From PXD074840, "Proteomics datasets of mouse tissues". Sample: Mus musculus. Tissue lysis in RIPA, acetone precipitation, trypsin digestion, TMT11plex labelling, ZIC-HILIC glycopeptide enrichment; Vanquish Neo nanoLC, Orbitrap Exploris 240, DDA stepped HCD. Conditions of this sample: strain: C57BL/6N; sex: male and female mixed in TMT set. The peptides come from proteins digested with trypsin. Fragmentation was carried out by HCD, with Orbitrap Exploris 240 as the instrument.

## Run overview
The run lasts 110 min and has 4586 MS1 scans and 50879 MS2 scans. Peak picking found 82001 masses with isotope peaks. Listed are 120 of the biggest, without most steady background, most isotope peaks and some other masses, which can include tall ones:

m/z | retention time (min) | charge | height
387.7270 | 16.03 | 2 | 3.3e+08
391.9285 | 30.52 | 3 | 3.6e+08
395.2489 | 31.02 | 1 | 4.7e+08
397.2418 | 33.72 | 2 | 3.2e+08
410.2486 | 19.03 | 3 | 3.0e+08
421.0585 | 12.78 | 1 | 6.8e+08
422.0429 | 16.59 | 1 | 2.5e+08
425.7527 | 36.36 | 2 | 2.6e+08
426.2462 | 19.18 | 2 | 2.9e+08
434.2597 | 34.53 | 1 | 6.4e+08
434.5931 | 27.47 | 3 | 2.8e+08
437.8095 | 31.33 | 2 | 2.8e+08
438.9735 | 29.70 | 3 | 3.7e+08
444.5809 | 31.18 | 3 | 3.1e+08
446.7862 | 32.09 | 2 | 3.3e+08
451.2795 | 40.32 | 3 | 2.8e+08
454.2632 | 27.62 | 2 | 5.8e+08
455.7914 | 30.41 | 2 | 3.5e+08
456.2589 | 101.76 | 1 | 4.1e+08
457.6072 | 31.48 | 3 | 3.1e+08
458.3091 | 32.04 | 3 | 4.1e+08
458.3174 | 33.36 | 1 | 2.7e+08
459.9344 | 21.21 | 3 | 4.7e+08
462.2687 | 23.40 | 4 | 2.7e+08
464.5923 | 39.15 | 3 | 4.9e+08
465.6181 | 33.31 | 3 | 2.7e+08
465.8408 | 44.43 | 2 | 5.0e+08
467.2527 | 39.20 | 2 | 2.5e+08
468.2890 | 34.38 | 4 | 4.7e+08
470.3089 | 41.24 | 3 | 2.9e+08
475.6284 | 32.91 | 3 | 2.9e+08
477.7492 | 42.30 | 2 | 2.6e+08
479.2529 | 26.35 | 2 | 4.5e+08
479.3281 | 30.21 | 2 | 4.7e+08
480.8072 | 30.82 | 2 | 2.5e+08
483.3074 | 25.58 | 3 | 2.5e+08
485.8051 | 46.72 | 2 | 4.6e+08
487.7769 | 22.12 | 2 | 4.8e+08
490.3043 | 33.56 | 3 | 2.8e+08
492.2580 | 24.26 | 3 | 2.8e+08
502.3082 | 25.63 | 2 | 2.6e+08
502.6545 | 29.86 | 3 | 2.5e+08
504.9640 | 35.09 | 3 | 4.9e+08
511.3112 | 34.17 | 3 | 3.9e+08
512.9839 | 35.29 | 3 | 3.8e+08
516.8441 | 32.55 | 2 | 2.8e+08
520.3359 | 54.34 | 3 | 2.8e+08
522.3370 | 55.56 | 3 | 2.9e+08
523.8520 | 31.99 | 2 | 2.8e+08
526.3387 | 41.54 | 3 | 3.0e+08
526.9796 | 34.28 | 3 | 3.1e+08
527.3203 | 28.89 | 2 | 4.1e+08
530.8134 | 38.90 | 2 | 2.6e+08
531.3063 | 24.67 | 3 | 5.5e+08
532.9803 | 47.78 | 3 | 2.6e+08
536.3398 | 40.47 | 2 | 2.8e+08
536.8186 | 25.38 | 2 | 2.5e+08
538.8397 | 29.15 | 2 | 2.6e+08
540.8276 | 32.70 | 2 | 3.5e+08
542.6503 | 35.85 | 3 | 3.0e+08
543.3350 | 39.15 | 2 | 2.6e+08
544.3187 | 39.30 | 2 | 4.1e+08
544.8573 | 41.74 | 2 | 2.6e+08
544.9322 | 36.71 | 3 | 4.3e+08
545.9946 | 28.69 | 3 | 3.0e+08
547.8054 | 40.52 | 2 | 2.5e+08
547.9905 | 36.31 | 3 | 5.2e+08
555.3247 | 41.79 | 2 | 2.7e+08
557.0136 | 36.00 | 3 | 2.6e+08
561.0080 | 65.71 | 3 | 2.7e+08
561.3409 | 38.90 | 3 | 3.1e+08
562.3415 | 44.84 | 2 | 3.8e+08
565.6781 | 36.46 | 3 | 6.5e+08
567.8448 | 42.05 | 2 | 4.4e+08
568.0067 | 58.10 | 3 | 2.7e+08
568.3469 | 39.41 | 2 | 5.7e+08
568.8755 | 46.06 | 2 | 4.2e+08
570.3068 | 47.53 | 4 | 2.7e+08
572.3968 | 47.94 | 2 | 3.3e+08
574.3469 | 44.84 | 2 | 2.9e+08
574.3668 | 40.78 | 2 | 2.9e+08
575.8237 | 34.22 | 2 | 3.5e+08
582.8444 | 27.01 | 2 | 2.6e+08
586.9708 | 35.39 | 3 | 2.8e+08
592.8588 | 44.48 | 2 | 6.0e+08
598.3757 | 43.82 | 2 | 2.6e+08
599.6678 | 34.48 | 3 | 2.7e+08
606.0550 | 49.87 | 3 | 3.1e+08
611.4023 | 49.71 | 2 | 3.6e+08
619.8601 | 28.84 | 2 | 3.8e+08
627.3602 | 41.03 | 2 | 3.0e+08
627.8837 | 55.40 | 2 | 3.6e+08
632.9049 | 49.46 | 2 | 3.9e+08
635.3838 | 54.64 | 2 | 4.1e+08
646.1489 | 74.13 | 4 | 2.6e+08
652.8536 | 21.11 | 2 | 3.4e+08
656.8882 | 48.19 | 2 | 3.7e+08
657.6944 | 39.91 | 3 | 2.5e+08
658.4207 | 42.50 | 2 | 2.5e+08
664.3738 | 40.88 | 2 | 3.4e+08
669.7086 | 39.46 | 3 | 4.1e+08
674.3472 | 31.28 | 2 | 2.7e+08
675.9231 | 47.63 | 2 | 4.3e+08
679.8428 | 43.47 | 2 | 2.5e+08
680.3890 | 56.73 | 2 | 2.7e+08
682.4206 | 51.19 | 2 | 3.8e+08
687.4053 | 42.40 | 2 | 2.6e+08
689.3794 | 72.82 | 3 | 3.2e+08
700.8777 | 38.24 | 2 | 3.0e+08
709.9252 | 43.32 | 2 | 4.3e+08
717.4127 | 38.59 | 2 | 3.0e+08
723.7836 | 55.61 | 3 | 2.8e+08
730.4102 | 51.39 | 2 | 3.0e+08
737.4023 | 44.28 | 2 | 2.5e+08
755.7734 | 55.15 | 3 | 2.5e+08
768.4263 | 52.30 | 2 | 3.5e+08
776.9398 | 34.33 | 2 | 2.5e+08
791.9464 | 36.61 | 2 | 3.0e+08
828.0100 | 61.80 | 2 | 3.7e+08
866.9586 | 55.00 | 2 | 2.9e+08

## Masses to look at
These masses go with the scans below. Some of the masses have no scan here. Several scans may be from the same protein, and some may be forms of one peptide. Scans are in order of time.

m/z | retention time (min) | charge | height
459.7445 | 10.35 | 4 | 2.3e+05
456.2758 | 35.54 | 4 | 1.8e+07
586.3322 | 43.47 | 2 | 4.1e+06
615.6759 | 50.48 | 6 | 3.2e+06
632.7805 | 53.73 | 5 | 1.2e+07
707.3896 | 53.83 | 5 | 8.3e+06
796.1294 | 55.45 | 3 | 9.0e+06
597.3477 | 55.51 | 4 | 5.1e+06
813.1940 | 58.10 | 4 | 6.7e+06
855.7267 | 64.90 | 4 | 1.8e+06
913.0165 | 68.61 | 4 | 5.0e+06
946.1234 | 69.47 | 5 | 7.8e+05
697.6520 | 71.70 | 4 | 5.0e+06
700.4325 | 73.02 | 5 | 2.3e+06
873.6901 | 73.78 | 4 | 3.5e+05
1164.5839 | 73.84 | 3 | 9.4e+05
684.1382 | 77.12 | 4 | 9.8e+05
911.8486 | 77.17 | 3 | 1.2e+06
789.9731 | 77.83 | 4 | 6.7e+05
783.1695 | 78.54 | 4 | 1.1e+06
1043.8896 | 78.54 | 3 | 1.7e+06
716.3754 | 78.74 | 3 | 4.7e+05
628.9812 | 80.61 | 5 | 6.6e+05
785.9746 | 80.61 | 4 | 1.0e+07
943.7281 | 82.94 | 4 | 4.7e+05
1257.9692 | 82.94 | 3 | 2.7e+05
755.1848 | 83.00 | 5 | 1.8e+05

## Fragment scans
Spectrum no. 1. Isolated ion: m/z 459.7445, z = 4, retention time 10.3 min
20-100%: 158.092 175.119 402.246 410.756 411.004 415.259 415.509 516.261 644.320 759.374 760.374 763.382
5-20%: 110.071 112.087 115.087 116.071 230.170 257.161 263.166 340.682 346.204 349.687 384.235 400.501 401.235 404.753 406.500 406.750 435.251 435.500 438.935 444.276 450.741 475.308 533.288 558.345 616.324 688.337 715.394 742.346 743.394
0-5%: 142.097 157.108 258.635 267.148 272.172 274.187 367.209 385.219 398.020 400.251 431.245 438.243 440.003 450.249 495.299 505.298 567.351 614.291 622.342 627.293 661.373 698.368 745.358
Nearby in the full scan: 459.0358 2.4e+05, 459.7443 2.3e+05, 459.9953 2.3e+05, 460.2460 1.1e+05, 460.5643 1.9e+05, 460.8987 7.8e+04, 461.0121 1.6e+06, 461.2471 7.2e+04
Sequence: unidentified

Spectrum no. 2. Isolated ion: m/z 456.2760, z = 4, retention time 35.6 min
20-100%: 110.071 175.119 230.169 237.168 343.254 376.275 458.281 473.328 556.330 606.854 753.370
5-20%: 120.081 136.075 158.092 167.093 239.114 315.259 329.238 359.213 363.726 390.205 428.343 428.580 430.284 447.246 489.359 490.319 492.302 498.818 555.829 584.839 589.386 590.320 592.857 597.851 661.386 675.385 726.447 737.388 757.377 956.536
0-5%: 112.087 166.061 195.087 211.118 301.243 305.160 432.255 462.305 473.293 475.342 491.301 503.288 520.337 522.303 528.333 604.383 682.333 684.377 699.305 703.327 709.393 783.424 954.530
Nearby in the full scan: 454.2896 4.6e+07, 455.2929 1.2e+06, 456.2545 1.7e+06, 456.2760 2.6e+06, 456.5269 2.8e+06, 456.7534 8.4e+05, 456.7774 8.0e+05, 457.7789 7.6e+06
Sequence: [+229.1629]-VYFK[+229.1629]DTHPK[+229.1629]
Chance of being right: 99%
Could also be: none in contention
From: NADH-cytochrome b5 reductase 3 (Cyb5r3, Q9DCN2)
Peak labels:
* 110.071 = immonium H
* 120.081 = immonium F
* 136.075 = immonium Y
* 211.118 = int(TH-CO)
* 230.169 = whole tag
* 237.168 = y2(2+)
* 239.114 = int(TH)
* 301.243 = a1
* 329.238 = b1
* 376.275 = y1
* 473.293 = int(K[+229.1629]D)
* 473.328 = y2
* 492.302 = b2
* 498.818 = b4(2+)
* 556.330 = b5(2+)
* 597.851 = b6-H2O(2+)
* 606.854 = b6(2+)
* 675.385 = b7(2+)
* 783.424 = int(YFK[+229.1629]D)

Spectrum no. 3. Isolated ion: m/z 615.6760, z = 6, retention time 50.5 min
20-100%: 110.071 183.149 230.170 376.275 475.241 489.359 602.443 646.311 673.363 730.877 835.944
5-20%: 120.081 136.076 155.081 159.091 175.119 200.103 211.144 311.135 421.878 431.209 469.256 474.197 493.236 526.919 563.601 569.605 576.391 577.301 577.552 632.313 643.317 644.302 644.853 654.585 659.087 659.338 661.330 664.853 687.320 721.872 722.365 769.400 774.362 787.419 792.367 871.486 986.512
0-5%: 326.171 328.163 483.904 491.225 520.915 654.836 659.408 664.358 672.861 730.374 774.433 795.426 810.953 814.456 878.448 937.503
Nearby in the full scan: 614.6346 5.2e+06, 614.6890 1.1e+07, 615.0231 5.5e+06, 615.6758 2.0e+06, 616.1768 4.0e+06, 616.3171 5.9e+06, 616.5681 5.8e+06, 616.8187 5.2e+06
Sequence: [+229.1629]-RGHIEDC[+57.0215]GHWTQIEK[+229.1629]PTEVNQILIK[+229.1629]
Chance of being right: 90%
Could also be: none in contention
From: Bifunctional epoxide hydrolase 2 (Ephx2, P34914)
Peak labels:
* 110.071 = immonium H
* 159.091 = immonium W
* 230.170 = whole tag
* 376.275 = y1
* 431.209 = b9(3+)
* 469.256 = b6(2+)
* 489.359 = y2
* 493.236 = b10(3+)
* 526.919 = b11(3+)
* 569.605 = b12(3+)
* 602.443 = y3
* 646.311 = b9(2+)
* 769.400 = b15(3+)
* 878.448 = b18(3+)
* 937.503 = b6

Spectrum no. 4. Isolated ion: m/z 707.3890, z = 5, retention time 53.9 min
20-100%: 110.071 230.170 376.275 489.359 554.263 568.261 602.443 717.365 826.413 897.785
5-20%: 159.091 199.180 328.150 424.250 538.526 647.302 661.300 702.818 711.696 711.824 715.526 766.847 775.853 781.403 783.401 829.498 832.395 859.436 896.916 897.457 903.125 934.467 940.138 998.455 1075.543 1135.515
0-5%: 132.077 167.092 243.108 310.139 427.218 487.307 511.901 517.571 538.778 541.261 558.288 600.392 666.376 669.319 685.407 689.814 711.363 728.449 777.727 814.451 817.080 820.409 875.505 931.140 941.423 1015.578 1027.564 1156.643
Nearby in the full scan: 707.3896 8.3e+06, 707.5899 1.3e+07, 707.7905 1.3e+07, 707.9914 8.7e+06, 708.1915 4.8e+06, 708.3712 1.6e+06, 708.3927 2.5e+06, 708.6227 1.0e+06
Against scan 3, the neutral mass is about 156.10 Da lighter. Shared peaks include scan 3's y1, y2 and y3. Moved by the same mass, divided by the ion's charge: that scan's b6 to 781.403 (b5 here), b9(2+) to 568.261 (b8(2+) here), b12(3+) to 517.571 (b11(3+) here), b15(3+) to 717.365 (b14(3+) here), b18(3+) to 826.413 (b17(3+) here).
Sequence: [+229.1629]-GHIEDC[+57.0215]GHWTQIEK[+229.1629]PTEVNQILIK[+229.1629]
Chance of being right: 99%
Could also be: none in contention
From: Bifunctional epoxide hydrolase 2 (Ephx2, P34914)
Peak labels:
* 110.071 = immonium H
* 159.091 = immonium W
* 230.170 = whole tag
* 243.108 = int(NQ)
* 310.139 = int(PTE-H2O)
* 328.150 = int(PTE)
* 376.275 = y1
* 424.250 = b2
* 427.218 = int(PTEV)
* 489.359 = y2
* 517.571 = b11(3+)
* 541.261 = int(PTEVN)
* 568.261 = b8(2+)
* 602.443 = y3
* 661.300 = b9(2+)
* 666.376 = b4
* 669.319 = int(PTEVNQ)
* 685.407 = int(EK[+229.1629]PT)
* 702.818 = b10-H2O(2+)
* 711.824 = b10(2+)
* 715.526 = y4
* 717.365 = b14(3+)
* 766.847 = b11-H2O(2+)
* 775.853 = b11(2+)
* 781.403 = b5
* 783.401 = b16(3+)
* 826.413 = b17(3+)
* 832.395 = b12(2+)
* 859.436 = b18(3+)
* 896.916 = b13(2+)
* 897.457 = b19(3+)
* 897.785 = b19(3+) 13C
* 940.138 = b20(3+)
* 998.455 = b7
* 1075.543 = b14(2+)
* 1135.515 = b8
Probably co-isolated: [+229.1629]-AVSIQTGYLIQSTGPK[+229.1629]/3 at m/z 707.75, with b3 487.307, b4 600.392, b5 728.449, b6 829.498

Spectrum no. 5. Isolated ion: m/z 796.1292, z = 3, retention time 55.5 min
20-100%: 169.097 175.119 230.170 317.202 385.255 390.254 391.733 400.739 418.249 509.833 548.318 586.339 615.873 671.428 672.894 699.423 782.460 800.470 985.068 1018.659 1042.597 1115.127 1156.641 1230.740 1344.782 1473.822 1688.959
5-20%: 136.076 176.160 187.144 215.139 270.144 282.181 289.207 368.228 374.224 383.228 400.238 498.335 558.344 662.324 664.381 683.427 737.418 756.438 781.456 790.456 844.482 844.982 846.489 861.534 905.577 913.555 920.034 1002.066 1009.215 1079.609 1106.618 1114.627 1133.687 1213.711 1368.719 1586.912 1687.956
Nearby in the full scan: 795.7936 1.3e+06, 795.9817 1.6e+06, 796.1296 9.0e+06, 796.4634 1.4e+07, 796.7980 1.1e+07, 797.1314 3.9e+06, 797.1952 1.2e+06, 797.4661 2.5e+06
Sequence: [+229.1629]-STPAITLENPDIK[+229.1629]YPLR
Chance of being right: 99%
Could also be: none in contention
From: NADH-cytochrome b5 reductase 3 (Cyb5r3, Q9DCN2)
Peak labels:
* 136.076 = immonium Y
* 169.097 = int(PA)
* 175.119 = y1
* 187.144 = int(IT-CO)
* 215.139 = int(IT)
* 230.170 = whole tag
* 270.144 = int(TPA)
* 282.181 = int(PAI)
* 289.207 = a1
* 317.202 = b1
* 368.228 = y3-NH3
* 383.228 = int(TPAI)
* 385.255 = y3
* 390.254 = a2
* 400.238 = b2-H2O
* 418.249 = b2
* 509.833 = y6(2+)
* 548.318 = y4
* 558.344 = y7-H2O(2+)
* 586.339 = b4
* 615.873 = y8(2+)
* 664.381 = y9-NH3(2+)
* 671.428 = a5
* 672.894 = y9(2+)
* 683.427 = int(PDIK[+229.1629])
* 699.423 = b5
* 737.418 = y10(2+)
* 782.460 = b6-H2O
* 790.456 = precursor-NH3(3+)
* 800.470 = b6
* 844.482 = y12(2+)
* 844.982 = y12(2+) 13C
* 846.489 = int(PDIK[+229.1629]Y)
* 905.577 = y5
* 913.555 = b7
* 920.034 = b13(2+)
* 985.068 = y15(2+)
* 1018.659 = y6
* 1042.597 = b8
* 1133.687 = y7
* 1156.641 = b9
* 1213.711 = y8-NH3
* 1230.740 = y8
* 1344.782 = y9
* 1368.719 = b11
* 1473.822 = y10
* 1586.912 = y11
* 1687.956 = y12
* 1688.959 = y12 13C

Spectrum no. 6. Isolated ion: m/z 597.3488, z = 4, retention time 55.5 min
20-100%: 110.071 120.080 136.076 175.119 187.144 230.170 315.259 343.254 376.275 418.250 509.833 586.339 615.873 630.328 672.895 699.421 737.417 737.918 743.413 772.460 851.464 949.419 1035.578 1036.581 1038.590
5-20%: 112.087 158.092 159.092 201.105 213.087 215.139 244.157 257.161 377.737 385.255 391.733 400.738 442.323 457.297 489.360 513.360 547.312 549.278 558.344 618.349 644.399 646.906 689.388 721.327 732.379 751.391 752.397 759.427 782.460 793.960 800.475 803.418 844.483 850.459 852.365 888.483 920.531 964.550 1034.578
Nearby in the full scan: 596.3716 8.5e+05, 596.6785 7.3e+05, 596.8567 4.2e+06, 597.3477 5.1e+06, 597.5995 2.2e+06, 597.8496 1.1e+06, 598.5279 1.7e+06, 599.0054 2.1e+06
Same neutral mass as scan 5, in a different charge state and at about the same time. The peaks in common include that scan's b6, y1, y3, y6(2+), y8(2+), y9(2+), y10(2+) and y12(2+).
Sequence: [+229.1629]-STPAITLENPDIK[+229.1629]YPLR
Chance of being right: 99%
Could also be: none in contention
From: NADH-cytochrome b5 reductase 3 (Cyb5r3, Q9DCN2)
Peak labels:
* 112.087 = immonium R-NH3
* 136.076 = immonium Y
* 158.092 = y1-NH3
* 175.119 = y1
* 230.170 = whole tag
* 385.255 = y3
* 418.250 = b2
* 509.833 = y6(2+)
* 558.344 = y7-H2O(2+)
* 586.339 = b4
* 615.873 = y8(2+)
* 672.895 = y9(2+)
* 699.421 = b5
* 737.417 = y10(2+)
* 737.918 = y10(2+) 13C
* 782.460 = b6-H2O
* 793.960 = y11(2+)
* 800.475 = b6
* 844.483 = y12(2+)

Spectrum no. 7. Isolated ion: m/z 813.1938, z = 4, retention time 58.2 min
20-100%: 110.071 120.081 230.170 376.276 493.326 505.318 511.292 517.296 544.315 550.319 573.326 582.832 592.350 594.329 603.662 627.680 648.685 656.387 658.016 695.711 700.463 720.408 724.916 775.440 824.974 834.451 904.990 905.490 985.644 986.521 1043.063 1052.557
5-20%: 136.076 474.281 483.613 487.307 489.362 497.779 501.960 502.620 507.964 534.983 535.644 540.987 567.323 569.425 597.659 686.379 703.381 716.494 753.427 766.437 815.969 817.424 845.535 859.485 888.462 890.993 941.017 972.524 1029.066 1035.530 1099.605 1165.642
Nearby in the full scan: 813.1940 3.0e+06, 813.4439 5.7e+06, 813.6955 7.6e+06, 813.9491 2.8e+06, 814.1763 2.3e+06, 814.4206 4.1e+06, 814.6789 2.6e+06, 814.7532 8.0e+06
Sequence: [+229.1629]-AVLK[+229.1629]DPNDHTVC[+57.0215]YLLFANQSEK[+229.1629]
Chance of being right: 99%
Could also be: none in contention
From: NADH-cytochrome b5 reductase 3 (Cyb5r3, Q9DCN2)
Peak labels:
* 110.071 = immonium H
* 120.081 = immonium F
* 136.076 = immonium Y
* 230.170 = whole tag
* 376.276 = y1
* 483.613 = b9(3+)
* 487.307 = y2-H2O
* 493.326 = b5(2+)
* 505.318 = y2
* 517.296 = b10(3+)
* 550.319 = b11(3+)
* 592.350 = y3
* 603.662 = b12(3+)
* 656.387 = b8(2+)
* 658.016 = b13(3+)
* 695.711 = b14(3+)
* 703.381 = y4-NH3
* 720.408 = y4
* 724.916 = b9(2+)
* 766.437 = b10-H2O(2+)
* 775.440 = b10(2+)
* 815.969 = b11-H2O(2+)
* 817.424 = y5-NH3
* 824.974 = b11(2+)
* 834.451 = y5
* 888.462 = y6-NH3
* 904.990 = b12(2+)
* 905.490 = y6
* 985.644 = b5
* 986.521 = b13(2+)
* 1035.530 = y7-NH3
* 1043.063 = b14(2+)
* 1052.557 = y7
* 1099.605 = b15(2+)
* 1165.642 = y8

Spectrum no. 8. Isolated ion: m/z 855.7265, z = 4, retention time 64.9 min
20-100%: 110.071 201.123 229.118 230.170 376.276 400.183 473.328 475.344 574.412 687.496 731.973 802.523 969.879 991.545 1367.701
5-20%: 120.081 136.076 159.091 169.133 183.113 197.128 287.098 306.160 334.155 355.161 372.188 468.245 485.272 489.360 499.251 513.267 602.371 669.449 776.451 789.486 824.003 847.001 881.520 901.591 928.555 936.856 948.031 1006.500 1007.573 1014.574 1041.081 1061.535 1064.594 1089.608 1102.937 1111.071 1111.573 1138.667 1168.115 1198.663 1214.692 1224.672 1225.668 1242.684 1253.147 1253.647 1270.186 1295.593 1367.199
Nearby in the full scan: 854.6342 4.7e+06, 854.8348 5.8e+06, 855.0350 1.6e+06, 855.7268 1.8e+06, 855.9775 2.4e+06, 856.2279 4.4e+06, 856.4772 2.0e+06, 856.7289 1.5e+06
Sequence: IDGNLVIRPYTPVSSDDDK[+229.1629]GFVDLVVK[+229.1629]
Chance of being right: 99%
Could also be: none in contention
From: NADH-cytochrome b5 reductase 3 (Cyb5r3, Q9DCN2)
Peak labels:
* 120.081 = immonium F
* 136.076 = immonium Y
* 169.133 = int(PV-CO)
* 197.128 = int(PV)
* 201.123 = a2
* 229.118 = b2
* 230.170 = whole tag
* 287.098 = int(DGN)
* 372.188 = a4
* 376.276 = y1
* 400.183 = b4
* 475.344 = y2
* 485.272 = a5
* 513.267 = b5
* 574.412 = y3
* 687.496 = y4
* 731.973 = y9(2+)
* 789.486 = y10(2+)
* 802.523 = y5
* 847.001 = y11(2+)
* 881.520 = b8
* 901.591 = y6
* 936.856 = y21(3+)
* 948.031 = y13(2+)
* 969.879 = y22(3+)
* 991.545 = y14(2+)
* 1007.573 = y23(3+)
* 1041.081 = y15(2+)
* 1064.594 = y25(3+)
* 1089.608 = y16(2+)
* 1102.937 = y26(3+)
* 1214.692 = a11
* 1224.672 = b11-H2O
* 1225.668 = b11-H2O 13C
* 1242.684 = b11
* 1270.186 = y19(2+)
* 1367.199 = b23(2+)
* 1367.701 = b23(2+) 13C

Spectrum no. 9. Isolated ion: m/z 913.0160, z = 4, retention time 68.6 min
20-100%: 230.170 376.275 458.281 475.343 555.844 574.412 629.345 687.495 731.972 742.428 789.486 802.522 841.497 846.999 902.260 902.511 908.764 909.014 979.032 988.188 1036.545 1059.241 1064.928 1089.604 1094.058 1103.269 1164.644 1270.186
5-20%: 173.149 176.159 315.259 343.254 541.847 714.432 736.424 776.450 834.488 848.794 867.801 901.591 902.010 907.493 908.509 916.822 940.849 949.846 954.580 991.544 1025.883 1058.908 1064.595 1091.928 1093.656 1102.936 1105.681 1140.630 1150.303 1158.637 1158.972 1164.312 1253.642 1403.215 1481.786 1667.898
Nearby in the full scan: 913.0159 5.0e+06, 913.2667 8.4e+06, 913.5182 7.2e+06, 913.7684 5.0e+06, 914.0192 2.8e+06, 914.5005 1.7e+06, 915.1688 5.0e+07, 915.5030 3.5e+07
Against scan 8, this peptide measures about 229.16 Da heavier. Shared peaks include that scan's y9(2+), y10(2+), y11(2+), y14(2+), y16(2+), y19(2+), y25(3+) and y26(3+). Shifted by that mass, divided by the ion's charge: scan 8's b2 to 458.281, b4 to 629.345, b5 to 742.428, b23(2+) to 1481.786.
Sequence: [+229.1629]-IDGNLVIRPYTPVSSDDDK[+229.1629]GFVDLVVK[+229.1629]
Chance of being right: 99%
Could also be: none in contention
From: NADH-cytochrome b5 reductase 3 (Cyb5r3, Q9DCN2)
Peak labels:
* 230.170 = whole tag
* 315.259 = a1
* 343.254 = b1
* 376.275 = y1
* 458.281 = b2
* 475.343 = y2
* 555.844 = b8(2+)
* 574.412 = y3
* 629.345 = b4
* 687.495 = y4
* 714.432 = a5
* 731.972 = y9(2+)
* 736.424 = b11(2+)
* 742.428 = b5
* 789.486 = y10(2+)
* 802.522 = y5
* 834.488 = b13(2+)
* 841.497 = b6
* 846.999 = y11(2+)
* 848.794 = b19(3+)
* 867.801 = b20(3+)
* 901.591 = y6
* 908.509 = precursor-H2O(4+)
* 908.764 = precursor-NH3(4+)
* 909.014 = precursor-NH3(4+) 13C
* 916.822 = b21(3+)
* 949.846 = b22(3+)
* 954.580 = b7
* 979.032 = b16(2+)
* 988.188 = b23(3+)
* 991.544 = y14(2+)
* 1025.883 = b24(3+)
* 1036.545 = b17(2+)
* 1058.908 = b25(3+)
* 1059.241 = b25(3+) 13C
* 1064.595 = y25(3+)
* 1064.928 = y25(3+) 13C
* 1089.604 = y16(2+)
* 1091.928 = b26(3+)
* 1093.656 = b8-NH3
* 1094.058 = b18(2+)
* 1102.936 = y26(3+)
* 1103.269 = y26(3+) 13C
* 1105.681 = y8
* 1270.186 = y19(2+)
* 1481.786 = b23(2+)

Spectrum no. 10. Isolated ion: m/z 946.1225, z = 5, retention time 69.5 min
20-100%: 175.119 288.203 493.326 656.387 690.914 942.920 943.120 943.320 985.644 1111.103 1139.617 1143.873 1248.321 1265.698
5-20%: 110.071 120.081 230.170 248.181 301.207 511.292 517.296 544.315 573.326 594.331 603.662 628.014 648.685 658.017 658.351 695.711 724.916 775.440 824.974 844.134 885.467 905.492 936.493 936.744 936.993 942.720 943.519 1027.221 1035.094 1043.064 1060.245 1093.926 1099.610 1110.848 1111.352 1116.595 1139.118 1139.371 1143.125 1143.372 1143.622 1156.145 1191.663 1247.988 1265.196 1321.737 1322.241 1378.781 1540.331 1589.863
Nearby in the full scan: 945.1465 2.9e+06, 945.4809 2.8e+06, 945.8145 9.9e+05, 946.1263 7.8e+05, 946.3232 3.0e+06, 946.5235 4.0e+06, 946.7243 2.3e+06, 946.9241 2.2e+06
Compared with scan 7, the neutral mass is about 1476.83 Da heavier. Shared peaks include that scan's b10(2+), b10(3+), b11(2+), b12(3+), b13(3+), b14(2+), b14(3+) and b15(2+).
Sequence: [+229.1629]-AVLK[+229.1629]DPNDHTVC[+57.0215]YLLFANQSEK[+229.1629]DILLRPELEELR
Chance of being right: 99%
Could also be: none in contention
From: NADH-cytochrome b5 reductase 3 (Cyb5r3, Q9DCN2)
Peak labels:
* 110.071 = immonium H
* 120.081 = immonium F
* 175.119 = y1
* 230.170 = whole tag
* 288.203 = y2
* 301.207 = b1
* 493.326 = b5(2+)
* 517.296 = b10(3+)
* 603.662 = b12(3+)
* 656.387 = b8(2+)
* 658.017 = b13(3+)
* 658.351 = b13(3+) 13C
* 690.914 = y11(2+)
* 695.711 = b14(3+)
* 724.916 = b9(2+)
* 775.440 = b10(2+)
* 824.974 = b11(2+)
* 885.467 = y7
* 942.720 = precursor-NH3(5+)
* 942.920 = precursor-NH3(5+) 13C
* 943.120 = precursor-NH3(5+) 13C2
* 943.320 = precursor-NH3(5+) 13C3
* 985.644 = b5
* 1035.094 = y15(2+)
* 1043.064 = b14(2+)
* 1099.610 = b15(2+)
* 1156.145 = y17(2+)
* 1191.663 = y18(2+)
* 1247.988 = y29(3+)
* 1248.321 = y29(3+) 13C
* 1265.196 = y19(2+)
* 1265.698 = y19(2+) 13C
* 1321.737 = y20(2+)
* 1322.241 = y20(2+) 13C

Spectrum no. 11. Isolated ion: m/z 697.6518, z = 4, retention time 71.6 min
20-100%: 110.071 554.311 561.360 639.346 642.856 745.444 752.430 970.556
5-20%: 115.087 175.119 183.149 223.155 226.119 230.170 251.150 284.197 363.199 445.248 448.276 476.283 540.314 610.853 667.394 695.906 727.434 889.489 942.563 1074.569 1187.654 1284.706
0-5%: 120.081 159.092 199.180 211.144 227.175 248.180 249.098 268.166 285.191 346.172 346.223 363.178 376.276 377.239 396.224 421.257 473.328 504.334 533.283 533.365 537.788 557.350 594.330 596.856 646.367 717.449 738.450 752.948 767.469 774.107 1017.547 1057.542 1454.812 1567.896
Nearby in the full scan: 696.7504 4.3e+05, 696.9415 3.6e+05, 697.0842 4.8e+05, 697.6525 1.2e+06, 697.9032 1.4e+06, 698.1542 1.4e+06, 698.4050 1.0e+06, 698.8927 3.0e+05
Sequence: [+229.1629]-FALPSPQHILGLPIGQHIYLSTR
Chance of being right: 99%
Could also be: none in contention
From: NADH-cytochrome b5 reductase 3 (Cyb5r3, Q9DCN2)
Peak labels:
* 110.071 = immonium H
* 120.081 = immonium F
* 175.119 = y1
* 183.149 = int(LP-CO)
* 199.180 = int(IL-CO)
* 211.144 = int(LP)
* 223.155 = int(HI-CO)
* 226.119 = int(PQ)
* 227.175 = int(IL)
* 230.170 = whole tag
* 251.150 = int(HI)
* 268.166 = int(GLP)
* 284.197 = int(ILG)
* 346.172 = y3-NH3
* 363.178 = int(PQH)
* 363.199 = y3
* 377.239 = b1
* 396.224 = int(PIGQ)
* 421.257 = int(HILG)
* 445.248 = y7(2+)
* 448.276 = b2
* 476.283 = y4
* 533.283 = int(PIGQH)
* 533.365 = a3
* 537.788 = y9(2+)
* 554.311 = b8(2+)
* 561.360 = b3
* 594.330 = y10(2+)
* 610.853 = b9(2+)
* 639.346 = y5
* 642.856 = y11(2+)
* 646.367 = int(PQHILG)
* 667.394 = b10(2+)
* 695.906 = b11(2+)
* 717.449 = a5
* 727.434 = b5-H2O
* 745.444 = b5
* 752.430 = y6
* 889.489 = y7
* 942.563 = a7
* 970.556 = b7
* 1017.547 = y8
* 1057.542 = y9-NH3
* 1074.569 = y9
* 1187.654 = y10
* 1284.706 = y11
* 1454.812 = y13
* 1567.896 = y14

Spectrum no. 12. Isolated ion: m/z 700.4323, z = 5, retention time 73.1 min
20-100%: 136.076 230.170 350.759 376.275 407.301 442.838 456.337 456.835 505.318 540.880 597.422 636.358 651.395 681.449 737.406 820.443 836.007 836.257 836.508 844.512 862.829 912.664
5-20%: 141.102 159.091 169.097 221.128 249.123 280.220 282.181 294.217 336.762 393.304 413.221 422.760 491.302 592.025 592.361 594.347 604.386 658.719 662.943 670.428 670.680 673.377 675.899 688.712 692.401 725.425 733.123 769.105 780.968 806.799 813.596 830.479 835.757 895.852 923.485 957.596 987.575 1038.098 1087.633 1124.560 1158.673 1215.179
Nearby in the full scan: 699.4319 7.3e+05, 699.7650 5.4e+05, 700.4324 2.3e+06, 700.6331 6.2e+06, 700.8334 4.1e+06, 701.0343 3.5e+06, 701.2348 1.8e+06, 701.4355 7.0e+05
Sequence: [+229.1629]-K[+229.1629]ILVPALMVTAEK[+229.1629]DIVLRPEMSK[+229.1629]
Chance of being right: 99%
Could also be: none in contention
From: Bifunctional epoxide hydrolase 2 (Ephx2, P34914)
Peak labels:
* 141.102 = int(PA-CO)
* 169.097 = int(PA)
* 230.170 = whole tag
* 282.181 = int(PAL)
* 294.217 = b1(2+)
* 350.759 = b2(2+)
* 376.275 = y1
* 407.301 = b3(2+)
* 413.221 = int(PALM)
* 456.835 = b4(2+)
* 540.880 = b6(2+)
* 592.025 = y11(3+)
* 592.361 = y11(3+) 13C
* 594.347 = y3
* 597.422 = b7(2+)
* 651.395 = y9(2+)
* 658.719 = y13(3+)
* 662.943 = b8(2+)
* 692.401 = y14(3+)
* 725.425 = y15(3+)
* 733.123 = b14(3+)
* 769.105 = y16(3+)
* 806.799 = y17(3+)
* 813.596 = b3
* 820.443 = y5
* 830.479 = y18(3+)
* 862.829 = y19(3+)
* 895.852 = y20(3+)
* 912.664 = b4
* 987.575 = y13(2+)
* 1038.098 = y14(2+)
* 1087.633 = y15(2+)

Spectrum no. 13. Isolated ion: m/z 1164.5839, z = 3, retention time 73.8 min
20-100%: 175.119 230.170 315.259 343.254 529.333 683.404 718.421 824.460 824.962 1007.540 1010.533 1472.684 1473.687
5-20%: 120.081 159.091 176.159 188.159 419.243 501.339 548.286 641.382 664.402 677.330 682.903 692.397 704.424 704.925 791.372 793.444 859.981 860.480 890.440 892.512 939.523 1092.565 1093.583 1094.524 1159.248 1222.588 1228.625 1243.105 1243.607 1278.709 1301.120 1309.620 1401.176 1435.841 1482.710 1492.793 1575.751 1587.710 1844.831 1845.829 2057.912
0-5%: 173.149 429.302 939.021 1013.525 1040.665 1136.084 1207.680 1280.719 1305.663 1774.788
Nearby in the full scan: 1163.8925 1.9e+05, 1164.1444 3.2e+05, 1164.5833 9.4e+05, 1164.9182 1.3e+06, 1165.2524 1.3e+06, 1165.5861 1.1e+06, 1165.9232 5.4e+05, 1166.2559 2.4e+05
Sequence: [+229.1629]-LWYTVDK[+229.1629]APDAWDYSQGFVNEEMIR
Chance of being right: 99%
Could also be: none in contention
From: NADH-cytochrome b5 reductase 3 (Cyb5r3, Q9DCN2)
Peak labels:
* 120.081 = immonium F
* 159.091 = immonium W
* 175.119 = y1
* 230.170 = whole tag
* 315.259 = a1
* 343.254 = b1
* 419.243 = y3
* 429.302 = int(K[+229.1629]A)
* 501.339 = a2
* 529.333 = b2
* 548.286 = y4
* 641.382 = int(DK[+229.1629]AP)
* 664.402 = a3
* 677.330 = y5
* 682.903 = b7(2+)
* 683.404 = b7(2+) 13C
* 692.397 = b3
* 718.421 = b8(2+)
* 791.372 = y6
* 793.444 = b4
* 824.460 = b10(2+)
* 824.962 = b10(2+) 13C
* 859.981 = b11(2+)
* 860.480 = b11(2+) 13C
* 890.440 = y7
* 892.512 = b5
* 1007.540 = b6
* 1010.533 = b13(2+)
* 1094.524 = y9
* 1222.588 = y10
* 1243.105 = y19(2+)
* 1243.607 = y19(2+) 13C
* 1309.620 = y11
* 1435.841 = b8
* 1472.684 = y12
* 1473.687 = y23-NH3(2+)
* 1587.710 = y13
* 1844.831 = y15
* 1845.829 = y15 13C

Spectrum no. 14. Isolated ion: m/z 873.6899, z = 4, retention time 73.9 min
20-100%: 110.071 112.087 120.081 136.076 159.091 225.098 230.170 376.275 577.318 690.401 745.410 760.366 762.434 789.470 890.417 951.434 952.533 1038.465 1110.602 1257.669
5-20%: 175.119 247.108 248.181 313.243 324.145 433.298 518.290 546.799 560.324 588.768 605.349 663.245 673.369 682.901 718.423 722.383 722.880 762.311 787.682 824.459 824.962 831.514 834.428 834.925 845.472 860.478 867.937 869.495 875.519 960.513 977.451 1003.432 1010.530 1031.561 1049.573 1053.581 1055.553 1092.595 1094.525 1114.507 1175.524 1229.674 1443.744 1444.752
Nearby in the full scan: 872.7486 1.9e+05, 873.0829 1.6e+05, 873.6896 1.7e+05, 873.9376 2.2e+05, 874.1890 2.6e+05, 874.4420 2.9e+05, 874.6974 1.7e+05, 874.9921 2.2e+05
Same neutral mass as scan 13, in a different charge state and at about the same time. Recurring here: scan 13's b7(2+), b8(2+), b10(2+), b13(2+), y1 and y9.
Sequence: [+229.1629]-LWYTVDK[+229.1629]APDAWDYSQGFVNEEMIR
Chance of being right: 90%
Could also be: none in contention
From: NADH-cytochrome b5 reductase 3 (Cyb5r3, Q9DCN2)
Peak labels:
* 112.087 = immonium R-NH3
* 120.081 = immonium F
* 136.076 = immonium Y
* 159.091 = immonium W
* 175.119 = y1
* 230.170 = whole tag
* 682.901 = b7(2+)
* 718.423 = b8(2+)
* 824.459 = b10(2+)
* 824.962 = b10(2+) 13C
* 1010.530 = b13(2+)
* 1094.525 = y9

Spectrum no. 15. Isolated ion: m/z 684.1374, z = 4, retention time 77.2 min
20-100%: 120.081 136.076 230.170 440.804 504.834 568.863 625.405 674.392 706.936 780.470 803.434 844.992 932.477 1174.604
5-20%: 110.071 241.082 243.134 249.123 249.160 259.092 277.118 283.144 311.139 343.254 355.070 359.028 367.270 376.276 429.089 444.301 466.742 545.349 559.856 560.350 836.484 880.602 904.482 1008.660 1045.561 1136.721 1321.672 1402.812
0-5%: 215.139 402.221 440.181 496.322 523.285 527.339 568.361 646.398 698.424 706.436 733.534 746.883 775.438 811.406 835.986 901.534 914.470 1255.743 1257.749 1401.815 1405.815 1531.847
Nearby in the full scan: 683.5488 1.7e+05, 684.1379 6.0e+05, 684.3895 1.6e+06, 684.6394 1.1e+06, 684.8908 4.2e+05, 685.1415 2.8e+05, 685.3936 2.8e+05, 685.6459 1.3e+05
Sequence: [+229.1629]-ITTEEEIEFYIQQFK[+229.1629]K[+229.1629]
Chance of being right: 99%
Could also be: none in contention
From: Bifunctional epoxide hydrolase 2 (Ephx2, P34914)
Peak labels:
* 120.081 = immonium F
* 136.076 = immonium Y
* 215.139 = int(EI-CO)
* 230.170 = whole tag
* 241.082 = int(EE-H2O)
* 243.134 = int(EI)
* 249.123 = int(EF-CO)
* 259.092 = int(EE)
* 277.118 = int(EF)
* 283.144 = int(FY-CO)
* 311.139 = int(FY)
* 343.254 = b1
* 367.270 = y2(2+)
* 376.276 = y1
* 440.181 = int(EFY)
* 440.804 = y3(2+)
* 444.301 = b2
* 496.322 = y4-NH3(2+)
* 504.834 = y4(2+)
* 527.339 = b3-H2O
* 545.349 = b3
* 560.350 = y5-NH3(2+)
* 568.863 = y5(2+)
* 625.405 = y6(2+)
* 646.398 = a4
* 674.392 = b4
* 698.424 = y7-NH3(2+)
* 706.936 = y7(2+)
* 733.534 = y2
* 775.438 = a5
* 780.470 = y8(2+)
* 803.434 = b5
* 835.986 = y9-H2O(2+)
* 836.484 = y9-NH3(2+)
* 844.992 = y9(2+)
* 880.602 = y3
* 901.534 = y10(2+)
* 904.482 = a6
* 914.470 = b6-H2O
* 932.477 = b6
* 1008.660 = y4
* 1045.561 = b7
* 1136.721 = y5
* 1174.604 = b8
* 1321.672 = b9

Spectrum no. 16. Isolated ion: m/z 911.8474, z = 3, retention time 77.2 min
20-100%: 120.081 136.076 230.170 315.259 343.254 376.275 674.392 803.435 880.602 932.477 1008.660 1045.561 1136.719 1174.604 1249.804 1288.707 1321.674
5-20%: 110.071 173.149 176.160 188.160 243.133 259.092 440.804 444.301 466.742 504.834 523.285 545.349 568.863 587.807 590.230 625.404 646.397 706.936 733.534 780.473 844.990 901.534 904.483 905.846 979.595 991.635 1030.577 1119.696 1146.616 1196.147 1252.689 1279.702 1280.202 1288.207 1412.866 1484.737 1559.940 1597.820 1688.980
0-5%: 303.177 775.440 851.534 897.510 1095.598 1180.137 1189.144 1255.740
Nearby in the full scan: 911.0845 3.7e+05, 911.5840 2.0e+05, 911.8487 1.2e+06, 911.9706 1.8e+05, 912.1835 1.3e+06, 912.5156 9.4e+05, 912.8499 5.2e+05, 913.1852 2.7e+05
Same neutral mass as scan 15, at another charge and at about the same time. Recurring here: scan 15's y4(2+), y5, y5(2+), y6(2+), y7(2+), y8(2+), y9(2+) and y10(2+).
Sequence: [+229.1629]-ITTEEEIEFYIQQFK[+229.1629]K[+229.1629]
Chance of being right: 99%
Could also be: none in contention
From: Bifunctional epoxide hydrolase 2 (Ephx2, P34914)
Peak labels:
* 120.081 = immonium F
* 136.076 = immonium Y
* 230.170 = whole tag
* 243.133 = int(EI)
* 259.092 = int(EE)
* 315.259 = a1
* 343.254 = b1
* 376.275 = y1
* 440.804 = y3(2+)
* 444.301 = b2
* 504.834 = y4(2+)
* 545.349 = b3
* 568.863 = y5(2+)
* 625.404 = y6(2+)
* 646.397 = a4
* 674.392 = b4
* 706.936 = y7(2+)
* 733.534 = y2
* 775.440 = a5
* 780.473 = y8(2+)
* 803.435 = b5
* 844.990 = y9(2+)
* 880.602 = y3
* 901.534 = y10(2+)
* 904.483 = a6
* 905.846 = precursor-H2O(3+)
* 932.477 = b6
* 991.635 = y4-NH3
* 1008.660 = y4
* 1030.577 = y12(2+)
* 1045.561 = b7
* 1119.696 = y5-NH3
* 1136.719 = y5
* 1146.616 = a8
* 1174.604 = b8
* 1196.147 = y15(2+)
* 1249.804 = y6
* 1321.674 = b9
* 1412.866 = y7
* 1484.737 = b10
* 1559.940 = y8
* 1597.820 = b11
* 1688.980 = y9

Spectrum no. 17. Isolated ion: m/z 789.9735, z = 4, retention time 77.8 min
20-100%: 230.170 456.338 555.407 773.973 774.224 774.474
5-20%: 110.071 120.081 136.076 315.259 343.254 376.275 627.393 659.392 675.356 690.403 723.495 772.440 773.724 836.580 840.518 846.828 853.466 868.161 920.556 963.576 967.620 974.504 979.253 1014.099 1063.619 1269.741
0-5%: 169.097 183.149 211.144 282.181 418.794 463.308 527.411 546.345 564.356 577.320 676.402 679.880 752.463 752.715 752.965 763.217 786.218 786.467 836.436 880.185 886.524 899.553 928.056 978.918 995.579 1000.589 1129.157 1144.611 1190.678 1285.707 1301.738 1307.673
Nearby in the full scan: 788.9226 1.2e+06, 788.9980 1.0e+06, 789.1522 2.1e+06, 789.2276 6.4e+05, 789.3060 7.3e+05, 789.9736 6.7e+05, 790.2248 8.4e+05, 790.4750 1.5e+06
Sequence: [+229.1629]-ILVPALMVTAEK[+229.1629]DIVLRPEM[+15.9949]SK[+229.1629]
Chance of being right: 99%
Could also be: none in contention
From: Bifunctional epoxide hydrolase 2 (Ephx2, P34914)
Peak labels:
* 230.170 = whole tag
* 282.181 = int(PAL)
* 315.259 = a1
* 343.254 = b1
* 376.275 = y1
* 456.338 = b2
* 463.308 = y2
* 527.411 = a3
* 546.345 = y3-CH4SO
* 555.407 = b3
* 627.393 = y9-CH4SO(2+)
* 659.392 = y9(2+)
* 723.495 = b5
* 772.440 = y5-CH4SO
* 773.973 = precursor-CH4SO(4+)
* 774.224 = precursor-CH4SO(4+) 13C
* 774.474 = precursor-CH4SO(4+) 13C2
* 836.436 = y5
* 836.580 = b6
* 868.161 = y19(3+)
* 886.524 = y11-H2O(2+)
* 920.556 = b13(2+)
* 963.576 = y13-CH4SO(2+)
* 967.620 = b7
* 995.579 = y13(2+)
* 1269.741 = y19-CH4SO(2+)
* 1301.738 = y19(2+)
Probably co-isolated: [+229.1629]-SPYLYPLYGLGELPQGFAR/3 at m/z 790.76, with b3 577.320, y6 675.356, b4 690.403, b5 853.466, y9 974.504, y11 1144.611, y12 1307.673

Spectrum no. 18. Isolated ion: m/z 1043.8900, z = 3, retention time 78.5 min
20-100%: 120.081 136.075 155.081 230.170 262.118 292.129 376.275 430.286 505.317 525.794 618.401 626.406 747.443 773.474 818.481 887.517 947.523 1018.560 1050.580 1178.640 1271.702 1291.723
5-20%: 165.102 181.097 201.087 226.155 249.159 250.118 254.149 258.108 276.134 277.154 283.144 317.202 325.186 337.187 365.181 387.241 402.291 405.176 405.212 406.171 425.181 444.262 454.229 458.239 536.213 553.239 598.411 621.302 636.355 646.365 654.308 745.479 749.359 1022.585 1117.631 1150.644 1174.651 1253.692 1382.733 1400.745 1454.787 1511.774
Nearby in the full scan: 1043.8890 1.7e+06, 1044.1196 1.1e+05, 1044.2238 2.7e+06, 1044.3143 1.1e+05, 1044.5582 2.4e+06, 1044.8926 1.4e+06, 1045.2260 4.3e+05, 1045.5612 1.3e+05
Sequence: [+229.1629]-SIPVFNYQLYFQEPGVAEAELEK[+229.1629]
Chance of being right: 99%
Could also be: none in contention
From: Bifunctional epoxide hydrolase 2 (Ephx2, P34914)
Peak labels:
* 120.081 = immonium F
* 136.075 = immonium Y
* 155.081 = int(PG)
* 201.087 = int(AE)
* 230.170 = whole tag
* 249.159 = int(LY-CO)
* 254.149 = int(PGV)
* 258.108 = int(QE)
* 262.118 = int(FN)
* 276.134 = int(FQ)
* 277.154 = int(LY)
* 292.129 = int(YQ)
* 317.202 = b1
* 325.186 = int(PGVA)
* 376.275 = y1
* 402.291 = a2
* 405.176 = int(FQE)
* 405.212 = int(YQL)
* 406.171 = int(NYQ)
* 425.181 = int(FNY)
* 430.286 = b2
* 454.229 = int(PGVAE)
* 458.239 = int(PVFN)
* 505.317 = y2
* 553.239 = int(FNYQ)
* 598.411 = a4
* 618.401 = y3
* 621.302 = int(PVFNY)
* 626.406 = b4
* 636.355 = y10(2+)
* 745.479 = a5
* 747.443 = y4
* 749.359 = int(PVFNYQ)
* 773.474 = b5
* 818.481 = y5
* 887.517 = b6
* 947.523 = y6
* 1018.560 = y7
* 1022.585 = a7
* 1050.580 = b7
* 1117.631 = y8
* 1150.644 = a8
* 1174.651 = y9
* 1178.640 = b8
* 1253.692 = y10-H2O
* 1271.702 = y10
* 1291.723 = b9
* 1382.733 = y11-H2O
* 1400.745 = y11
* 1454.787 = b10
* 1511.774 = y12-NH3

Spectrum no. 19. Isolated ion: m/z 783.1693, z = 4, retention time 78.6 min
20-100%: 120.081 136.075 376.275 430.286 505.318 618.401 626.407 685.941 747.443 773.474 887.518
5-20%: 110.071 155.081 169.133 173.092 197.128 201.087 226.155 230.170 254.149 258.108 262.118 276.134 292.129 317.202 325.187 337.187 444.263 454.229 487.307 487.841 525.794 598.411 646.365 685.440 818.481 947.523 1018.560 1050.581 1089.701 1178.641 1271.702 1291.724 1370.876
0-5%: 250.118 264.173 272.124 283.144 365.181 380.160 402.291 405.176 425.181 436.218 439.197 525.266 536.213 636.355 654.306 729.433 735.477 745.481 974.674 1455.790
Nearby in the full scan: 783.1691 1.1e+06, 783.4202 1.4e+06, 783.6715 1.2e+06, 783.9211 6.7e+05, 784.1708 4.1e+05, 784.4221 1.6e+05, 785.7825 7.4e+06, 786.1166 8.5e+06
The same neutral mass as scan 18, at another charge and at about the same time. Shared peaks include that scan's y2, y3, y4, y5, y6, y7, y10 and y10(2+).
Sequence: [+229.1629]-SIPVFNYQLYFQEPGVAEAELEK[+229.1629]
Chance of being right: 99%
Could also be: none in contention
From: Bifunctional epoxide hydrolase 2 (Ephx2, P34914)
Peak labels:
* 120.081 = immonium F
* 136.075 = immonium Y
* 155.081 = int(PG)
* 169.133 = int(PV-CO)
* 173.092 = int(AE-CO)
* 197.128 = int(PV)
* 201.087 = int(AE)
* 230.170 = whole tag
* 254.149 = int(PGV)
* 258.108 = int(QE)
* 262.118 = int(FN)
* 272.124 = int(AEA)
* 276.134 = int(FQ)
* 292.129 = int(YQ)
* 317.202 = b1
* 325.187 = int(PGVA)
* 376.275 = y1
* 402.291 = a2
* 405.176 = int(FQE)
* 425.181 = int(FNY)
* 430.286 = b2
* 439.197 = int(YFQ)
* 454.229 = int(PGVAE)
* 487.307 = y2-H2O
* 505.318 = y2
* 525.266 = int(PGVAEA)
* 598.411 = a4
* 618.401 = y3
* 626.407 = b4
* 636.355 = y10(2+)
* 729.433 = y4-H2O
* 745.481 = a5
* 747.443 = y4
* 773.474 = b5
* 818.481 = y5
* 887.518 = b6
* 947.523 = y6
* 1018.560 = y7
* 1050.581 = b7
* 1178.641 = b8
* 1271.702 = y10
* 1291.724 = b9

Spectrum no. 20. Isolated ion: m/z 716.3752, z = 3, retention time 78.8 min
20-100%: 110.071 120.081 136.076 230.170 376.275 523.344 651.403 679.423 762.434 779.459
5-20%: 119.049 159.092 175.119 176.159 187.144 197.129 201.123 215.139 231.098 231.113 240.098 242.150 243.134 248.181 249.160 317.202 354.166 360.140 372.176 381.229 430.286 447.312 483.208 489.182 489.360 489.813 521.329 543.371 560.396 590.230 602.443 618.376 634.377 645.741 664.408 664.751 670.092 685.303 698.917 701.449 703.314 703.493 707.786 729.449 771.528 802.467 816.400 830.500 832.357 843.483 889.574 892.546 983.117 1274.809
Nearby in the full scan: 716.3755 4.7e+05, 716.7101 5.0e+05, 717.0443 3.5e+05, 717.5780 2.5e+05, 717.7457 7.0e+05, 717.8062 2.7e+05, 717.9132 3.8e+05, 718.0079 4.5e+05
Sequence: ITTEEEIEFYIQQFK[+229.1629]
Chance of being right: 99%
Could also be: none in contention
From: Bifunctional epoxide hydrolase 2 (Ephx2, P34914)
Peak labels:
* 120.081 = immonium F
* 136.076 = immonium Y
* 187.144 = a2
* 197.129 = b2-H2O
* 215.139 = b2
* 230.170 = whole tag
* 231.098 = int(TE)
* 242.150 = int(IQ)
* 243.134 = int(EI)
* 354.166 = int(EEI-H2O)
* 360.140 = int(TEE)
* 372.176 = int(EEI)
* 376.275 = y1
* 489.182 = int(TEEE)
* 523.344 = y2
* 634.377 = y3-NH3
* 651.403 = y3
* 685.303 = b6-H2O
* 703.314 = b6
* 762.434 = y4-NH3
* 779.459 = y4
* 816.400 = b7
* 892.546 = y5

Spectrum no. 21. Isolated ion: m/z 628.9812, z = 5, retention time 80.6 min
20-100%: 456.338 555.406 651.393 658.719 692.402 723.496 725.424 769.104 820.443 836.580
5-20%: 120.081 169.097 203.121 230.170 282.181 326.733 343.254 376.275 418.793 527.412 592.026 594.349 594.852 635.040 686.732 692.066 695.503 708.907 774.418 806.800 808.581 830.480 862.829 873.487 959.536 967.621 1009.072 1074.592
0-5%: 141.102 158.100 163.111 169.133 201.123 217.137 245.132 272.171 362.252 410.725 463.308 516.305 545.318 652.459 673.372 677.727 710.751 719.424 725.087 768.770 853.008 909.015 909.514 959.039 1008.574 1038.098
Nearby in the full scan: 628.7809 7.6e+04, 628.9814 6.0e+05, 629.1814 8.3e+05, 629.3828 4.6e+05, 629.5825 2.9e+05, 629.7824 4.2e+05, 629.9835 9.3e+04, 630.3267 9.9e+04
Against scan 17, this peptide measures about 16.00 Da lighter. The peaks in common include that scan's b1, b2, b3, b5, b6, b7, y1 and y2. Moved by the same mass, divided by the ion's charge: that scan's y5 to 820.443, y9(2+) to 651.393, y19(3+) to 862.829.
Sequence: [+229.1629]-ILVPALMVTAEK[+229.1629]DIVLRPEMSK[+229.1629]
Chance of being right: 99%
Could also be: none in contention
From: Bifunctional epoxide hydrolase 2 (Ephx2, P34914)
Peak labels:
* 141.102 = int(PA-CO)
* 169.097 = int(PA)
* 201.123 = int(VT)
* 217.137 = int(LM-CO)
* 230.170 = whole tag
* 245.132 = int(LM)
* 282.181 = int(PAL)
* 343.254 = b1
* 376.275 = y1
* 410.725 = y5(2+)
* 456.338 = b2
* 463.308 = y2
* 527.412 = a3
* 545.318 = y7(2+)
* 555.406 = b3
* 592.026 = y11(3+)
* 594.349 = y3
* 594.852 = y8(2+)
* 635.040 = y12(3+)
* 651.393 = y9(2+)
* 652.459 = b4
* 658.719 = y13(3+)
* 673.372 = int(AEK[+229.1629]D)
* 692.402 = y14(3+)
* 695.503 = a5
* 708.907 = y10(2+)
* 723.496 = b5
* 725.424 = y15(3+)
* 769.104 = y16(3+)
* 806.800 = y17(3+)
* 808.581 = a6
* 820.443 = y5
* 830.480 = y18(3+)
* 836.580 = b6
* 862.829 = y19(3+)
* 967.621 = b7
* 1038.098 = y14(2+)

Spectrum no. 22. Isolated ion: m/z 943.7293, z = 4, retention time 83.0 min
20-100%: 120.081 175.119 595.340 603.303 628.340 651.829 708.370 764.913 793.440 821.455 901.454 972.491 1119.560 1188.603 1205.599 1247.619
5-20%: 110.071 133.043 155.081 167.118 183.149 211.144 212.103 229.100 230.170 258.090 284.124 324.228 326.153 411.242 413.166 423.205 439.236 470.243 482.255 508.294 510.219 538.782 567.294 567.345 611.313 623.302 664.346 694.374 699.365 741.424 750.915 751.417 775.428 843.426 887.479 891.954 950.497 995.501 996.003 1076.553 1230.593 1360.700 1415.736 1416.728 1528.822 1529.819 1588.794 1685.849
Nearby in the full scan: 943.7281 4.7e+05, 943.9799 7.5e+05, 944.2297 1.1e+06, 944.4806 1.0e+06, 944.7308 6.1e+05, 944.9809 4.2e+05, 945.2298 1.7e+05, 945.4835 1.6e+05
Sequence: [+229.1629]-DHLPTPGEEPLILMC[+57.0215]GPPPMIQFAC[+57.0215]LPNLER
Chance of being right: 99%
Could also be: none in contention
From: NADH-cytochrome b5 reductase 3 (Cyb5r3, Q9DCN2)
Peak labels:
* 110.071 = immonium H
* 120.081 = immonium F
* 133.043 = immonium C(cam)
* 155.081 = int(PG)
* 175.119 = y1
* 183.149 = int(LP-CO)
* 211.144 = int(LP)
* 212.103 = int(PN)
* 229.100 = int(PM)
* 230.170 = whole tag
* 284.124 = int(PGE)
* 324.228 = int(PLI)
* 326.153 = int(PPM)
* 413.166 = int(PGEE)
* 423.205 = int(PPPM)
* 439.236 = int(PPMI)
* 470.243 = int(PMIQ)
* 482.255 = b2
* 510.219 = int(PGEEP)
* 538.782 = b8(2+)
* 567.294 = int(PPMIQ)
* 567.345 = a3
* 595.340 = b3
* 603.303 = b9(2+)
* 611.313 = y5-NH3
* 623.302 = int(PGEEPL)
* 628.340 = y5
* 651.829 = b10(2+)
* 664.346 = int(PPPMIQ)
* 699.365 = b11-H2O(2+)
* 708.370 = b11(2+)
* 741.424 = y6
* 764.913 = b12(2+)
* 775.428 = b5-H2O
* 793.440 = b5
* 821.455 = b13(2+)
* 843.426 = y14(2+)
* 891.954 = y15(2+)
* 901.454 = y7
* 972.491 = y8
* 995.501 = b16(2+)
* 996.003 = b16(2+) 13C
* 1076.553 = b8
* 1119.560 = y9
* 1205.599 = b9
* 1230.593 = y10-NH3
* 1247.619 = y10
* 1360.700 = y11
* 1415.736 = b11
* 1528.822 = b12
* 1529.819 = b12 13C
* 1588.794 = y13
* 1685.849 = y14

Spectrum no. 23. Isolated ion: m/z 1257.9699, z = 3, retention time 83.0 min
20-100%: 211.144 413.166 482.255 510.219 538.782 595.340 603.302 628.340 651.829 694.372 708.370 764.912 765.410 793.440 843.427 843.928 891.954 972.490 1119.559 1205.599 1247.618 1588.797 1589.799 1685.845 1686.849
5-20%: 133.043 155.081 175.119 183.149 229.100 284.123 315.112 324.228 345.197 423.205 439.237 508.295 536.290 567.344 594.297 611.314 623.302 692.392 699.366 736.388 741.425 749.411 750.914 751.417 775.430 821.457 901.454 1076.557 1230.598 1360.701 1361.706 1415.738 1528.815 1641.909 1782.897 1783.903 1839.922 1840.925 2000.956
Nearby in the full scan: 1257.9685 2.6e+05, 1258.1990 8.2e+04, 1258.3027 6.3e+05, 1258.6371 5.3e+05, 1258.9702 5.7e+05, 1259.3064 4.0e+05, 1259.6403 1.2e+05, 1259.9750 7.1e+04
Same neutral mass as scan 22, at another charge and at about the same time. Recurring here: that scan's y8, y9, y10, y11, y13, y14, y14(2+) and y15(2+).
Sequence: [+229.1629]-DHLPTPGEEPLILMC[+57.0215]GPPPMIQFAC[+57.0215]LPNLER
Chance of being right: 99%
Could also be: none in contention
From: NADH-cytochrome b5 reductase 3 (Cyb5r3, Q9DCN2)
Peak labels:
* 133.043 = immonium C(cam)
* 155.081 = int(PG)
* 175.119 = y1
* 183.149 = int(LP-CO)
* 211.144 = int(LP)
* 229.100 = int(PM)
* 284.123 = int(PGE)
* 315.112 = int(C[+57.0215]GP)
* 324.228 = int(PLI)
* 345.197 = b1
* 413.166 = int(PGEE)
* 423.205 = int(PPPM)
* 439.237 = int(PPMI)
* 482.255 = b2
* 510.219 = int(PGEEP)
* 536.290 = int(PPPMI)
* 538.782 = b8(2+)
* 567.344 = a3
* 594.297 = b9-H2O(2+)
* 595.340 = b3
* 603.302 = b9(2+)
* 611.314 = y5-NH3
* 623.302 = int(PGEEPL)
* 628.340 = y5
* 651.829 = b10(2+)
* 692.392 = b4
* 699.366 = b11-H2O(2+)
* 708.370 = b11(2+)
* 741.425 = y6
* 764.912 = b12(2+)
* 765.410 = b12(2+) 13C
* 775.430 = b5-H2O
* 793.440 = b5
* 821.457 = b13(2+)
* 843.427 = y14(2+)
* 843.928 = y14(2+) 13C
* 891.954 = y15(2+)
* 901.454 = y7
* 972.490 = y8
* 1076.557 = b8
* 1119.559 = y9
* 1205.599 = b9
* 1230.598 = y10-NH3
* 1247.618 = y10
* 1360.701 = y11
* 1361.706 = y11 13C
* 1415.738 = b11
* 1528.815 = b12
* 1588.797 = y13
* 1589.799 = y13 13C
* 1641.909 = b13
* 1685.845 = y14
* 1686.849 = y14 13C
* 1782.897 = y15
* 1783.903 = y15 13C
* 1839.922 = y16
* 1840.925 = y16 13C

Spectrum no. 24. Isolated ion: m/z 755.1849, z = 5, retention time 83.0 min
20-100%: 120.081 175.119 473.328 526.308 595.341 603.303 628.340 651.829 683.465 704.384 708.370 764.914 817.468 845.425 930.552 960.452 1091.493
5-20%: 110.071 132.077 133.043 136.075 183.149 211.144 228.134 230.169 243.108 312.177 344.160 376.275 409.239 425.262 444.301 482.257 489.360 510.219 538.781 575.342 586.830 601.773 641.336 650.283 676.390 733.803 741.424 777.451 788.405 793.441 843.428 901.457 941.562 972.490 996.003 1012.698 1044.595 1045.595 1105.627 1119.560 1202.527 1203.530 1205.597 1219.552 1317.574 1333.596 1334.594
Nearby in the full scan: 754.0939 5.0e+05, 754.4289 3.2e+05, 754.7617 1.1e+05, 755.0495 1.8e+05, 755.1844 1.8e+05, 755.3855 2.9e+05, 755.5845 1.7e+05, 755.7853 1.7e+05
The same neutral mass as scan 22, in a different charge state and at about the same time. Shared peaks include that scan's b12(2+), y1, y5, y6, y7, y8, y9 and y14(2+).
Sequence: [+229.1629]-DHLPTPGEEPLILMC[+57.0215]GPPPMIQFAC[+57.0215]LPNLER
Chance of being right: 99%
Could also be: none in contention
From: NADH-cytochrome b5 reductase 3 (Cyb5r3, Q9DCN2)
Peak labels:
* 110.071 = immonium H
* 120.081 = immonium F
* 133.043 = immonium C(cam)
* 175.119 = y1
* 230.169 = whole tag
* 482.257 = b2
* 510.219 = int(PGEEP)
* 538.781 = b8(2+)
* 595.341 = b3
* 603.303 = b9(2+)
* 628.340 = y5
* 651.829 = b10(2+)
* 708.370 = b11(2+)
* 741.424 = y6
* 764.914 = b12(2+)
* 793.441 = b5
* 843.428 = y14(2+)
* 901.457 = y7
* 972.490 = y8
* 1119.560 = y9
* 1205.597 = b9

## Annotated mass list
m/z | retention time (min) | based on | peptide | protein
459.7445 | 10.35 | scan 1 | unknown | -
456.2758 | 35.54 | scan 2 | [+229.1629]-VYFK[+229.1629]DTHPK[+229.1629] | Cyb5r3
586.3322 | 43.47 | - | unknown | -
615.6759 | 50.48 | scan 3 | [+229.1629]-RGHIEDC[+57.0215]GHWTQIEK[+229.1629]PTEVNQILIK[+229.1629] | Ephx2
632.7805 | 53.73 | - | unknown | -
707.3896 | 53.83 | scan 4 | [+229.1629]-GHIEDC[+57.0215]GHWTQIEK[+229.1629]PTEVNQILIK[+229.1629] | Ephx2
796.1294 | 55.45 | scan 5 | [+229.1629]-STPAITLENPDIK[+229.1629]YPLR | Cyb5r3
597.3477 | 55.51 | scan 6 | [+229.1629]-STPAITLENPDIK[+229.1629]YPLR | Cyb5r3
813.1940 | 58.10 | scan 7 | [+229.1629]-AVLK[+229.1629]DPNDHTVC[+57.0215]YLLFANQSEK[+229.1629] | Cyb5r3
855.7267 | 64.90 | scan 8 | IDGNLVIRPYTPVSSDDDK[+229.1629]GFVDLVVK[+229.1629] | Cyb5r3
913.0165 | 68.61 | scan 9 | [+229.1629]-IDGNLVIRPYTPVSSDDDK[+229.1629]GFVDLVVK[+229.1629] | Cyb5r3
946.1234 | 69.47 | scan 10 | [+229.1629]-AVLK[+229.1629]DPNDHTVC[+57.0215]YLLFANQSEK[+229.1629]DILLRPELEELR | Cyb5r3
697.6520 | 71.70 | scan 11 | [+229.1629]-FALPSPQHILGLPIGQHIYLSTR | Cyb5r3
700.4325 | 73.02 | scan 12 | [+229.1629]-K[+229.1629]ILVPALMVTAEK[+229.1629]DIVLRPEMSK[+229.1629] | Ephx2
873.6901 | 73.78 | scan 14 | [+229.1629]-LWYTVDK[+229.1629]APDAWDYSQGFVNEEMIR | Cyb5r3
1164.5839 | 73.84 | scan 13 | [+229.1629]-LWYTVDK[+229.1629]APDAWDYSQGFVNEEMIR | Cyb5r3
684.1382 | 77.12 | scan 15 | [+229.1629]-ITTEEEIEFYIQQFK[+229.1629]K[+229.1629] | Ephx2
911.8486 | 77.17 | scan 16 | [+229.1629]-ITTEEEIEFYIQQFK[+229.1629]K[+229.1629] | Ephx2
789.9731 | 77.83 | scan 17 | [+229.1629]-ILVPALMVTAEK[+229.1629]DIVLRPEM[+15.9949]SK[+229.1629] | Ephx2
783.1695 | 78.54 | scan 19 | [+229.1629]-SIPVFNYQLYFQEPGVAEAELEK[+229.1629] | Ephx2
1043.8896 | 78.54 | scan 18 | [+229.1629]-SIPVFNYQLYFQEPGVAEAELEK[+229.1629] | Ephx2
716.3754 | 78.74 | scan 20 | ITTEEEIEFYIQQFK[+229.1629] | Ephx2
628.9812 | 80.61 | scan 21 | [+229.1629]-ILVPALMVTAEK[+229.1629]DIVLRPEMSK[+229.1629] | Ephx2
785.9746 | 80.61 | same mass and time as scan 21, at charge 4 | [+229.1629]-ILVPALMVTAEK[+229.1629]DIVLRPEMSK[+229.1629] | Ephx2
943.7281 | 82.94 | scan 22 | [+229.1629]-DHLPTPGEEPLILMC[+57.0215]GPPPMIQFAC[+57.0215]LPNLER | Cyb5r3
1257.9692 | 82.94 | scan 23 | [+229.1629]-DHLPTPGEEPLILMC[+57.0215]GPPPMIQFAC[+57.0215]LPNLER | Cyb5r3
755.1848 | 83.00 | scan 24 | [+229.1629]-DHLPTPGEEPLILMC[+57.0215]GPPPMIQFAC[+57.0215]LPNLER | Cyb5r3

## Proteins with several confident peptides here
- Scans 2, 5, 6, 7, 8, 9, 10, 11, 13, 14, 22, 23 and 24: 8 peptides of NADH-cytochrome b5 reductase 3 (Cyb5r3, Q9DCN2). These scans cover residues 30-46, 62-120, 193-226 and 235-290 of its 301 residues.
- Scans 3, 4, 12, 15, 16, 17, 18, 19, 20 and 21: 7 peptides of Bifunctional epoxide hydrolase 2 (Ephx2, P34914). These scans cover residues 375-397, 440-455, 482-504 and 515-539 of its 554 residues.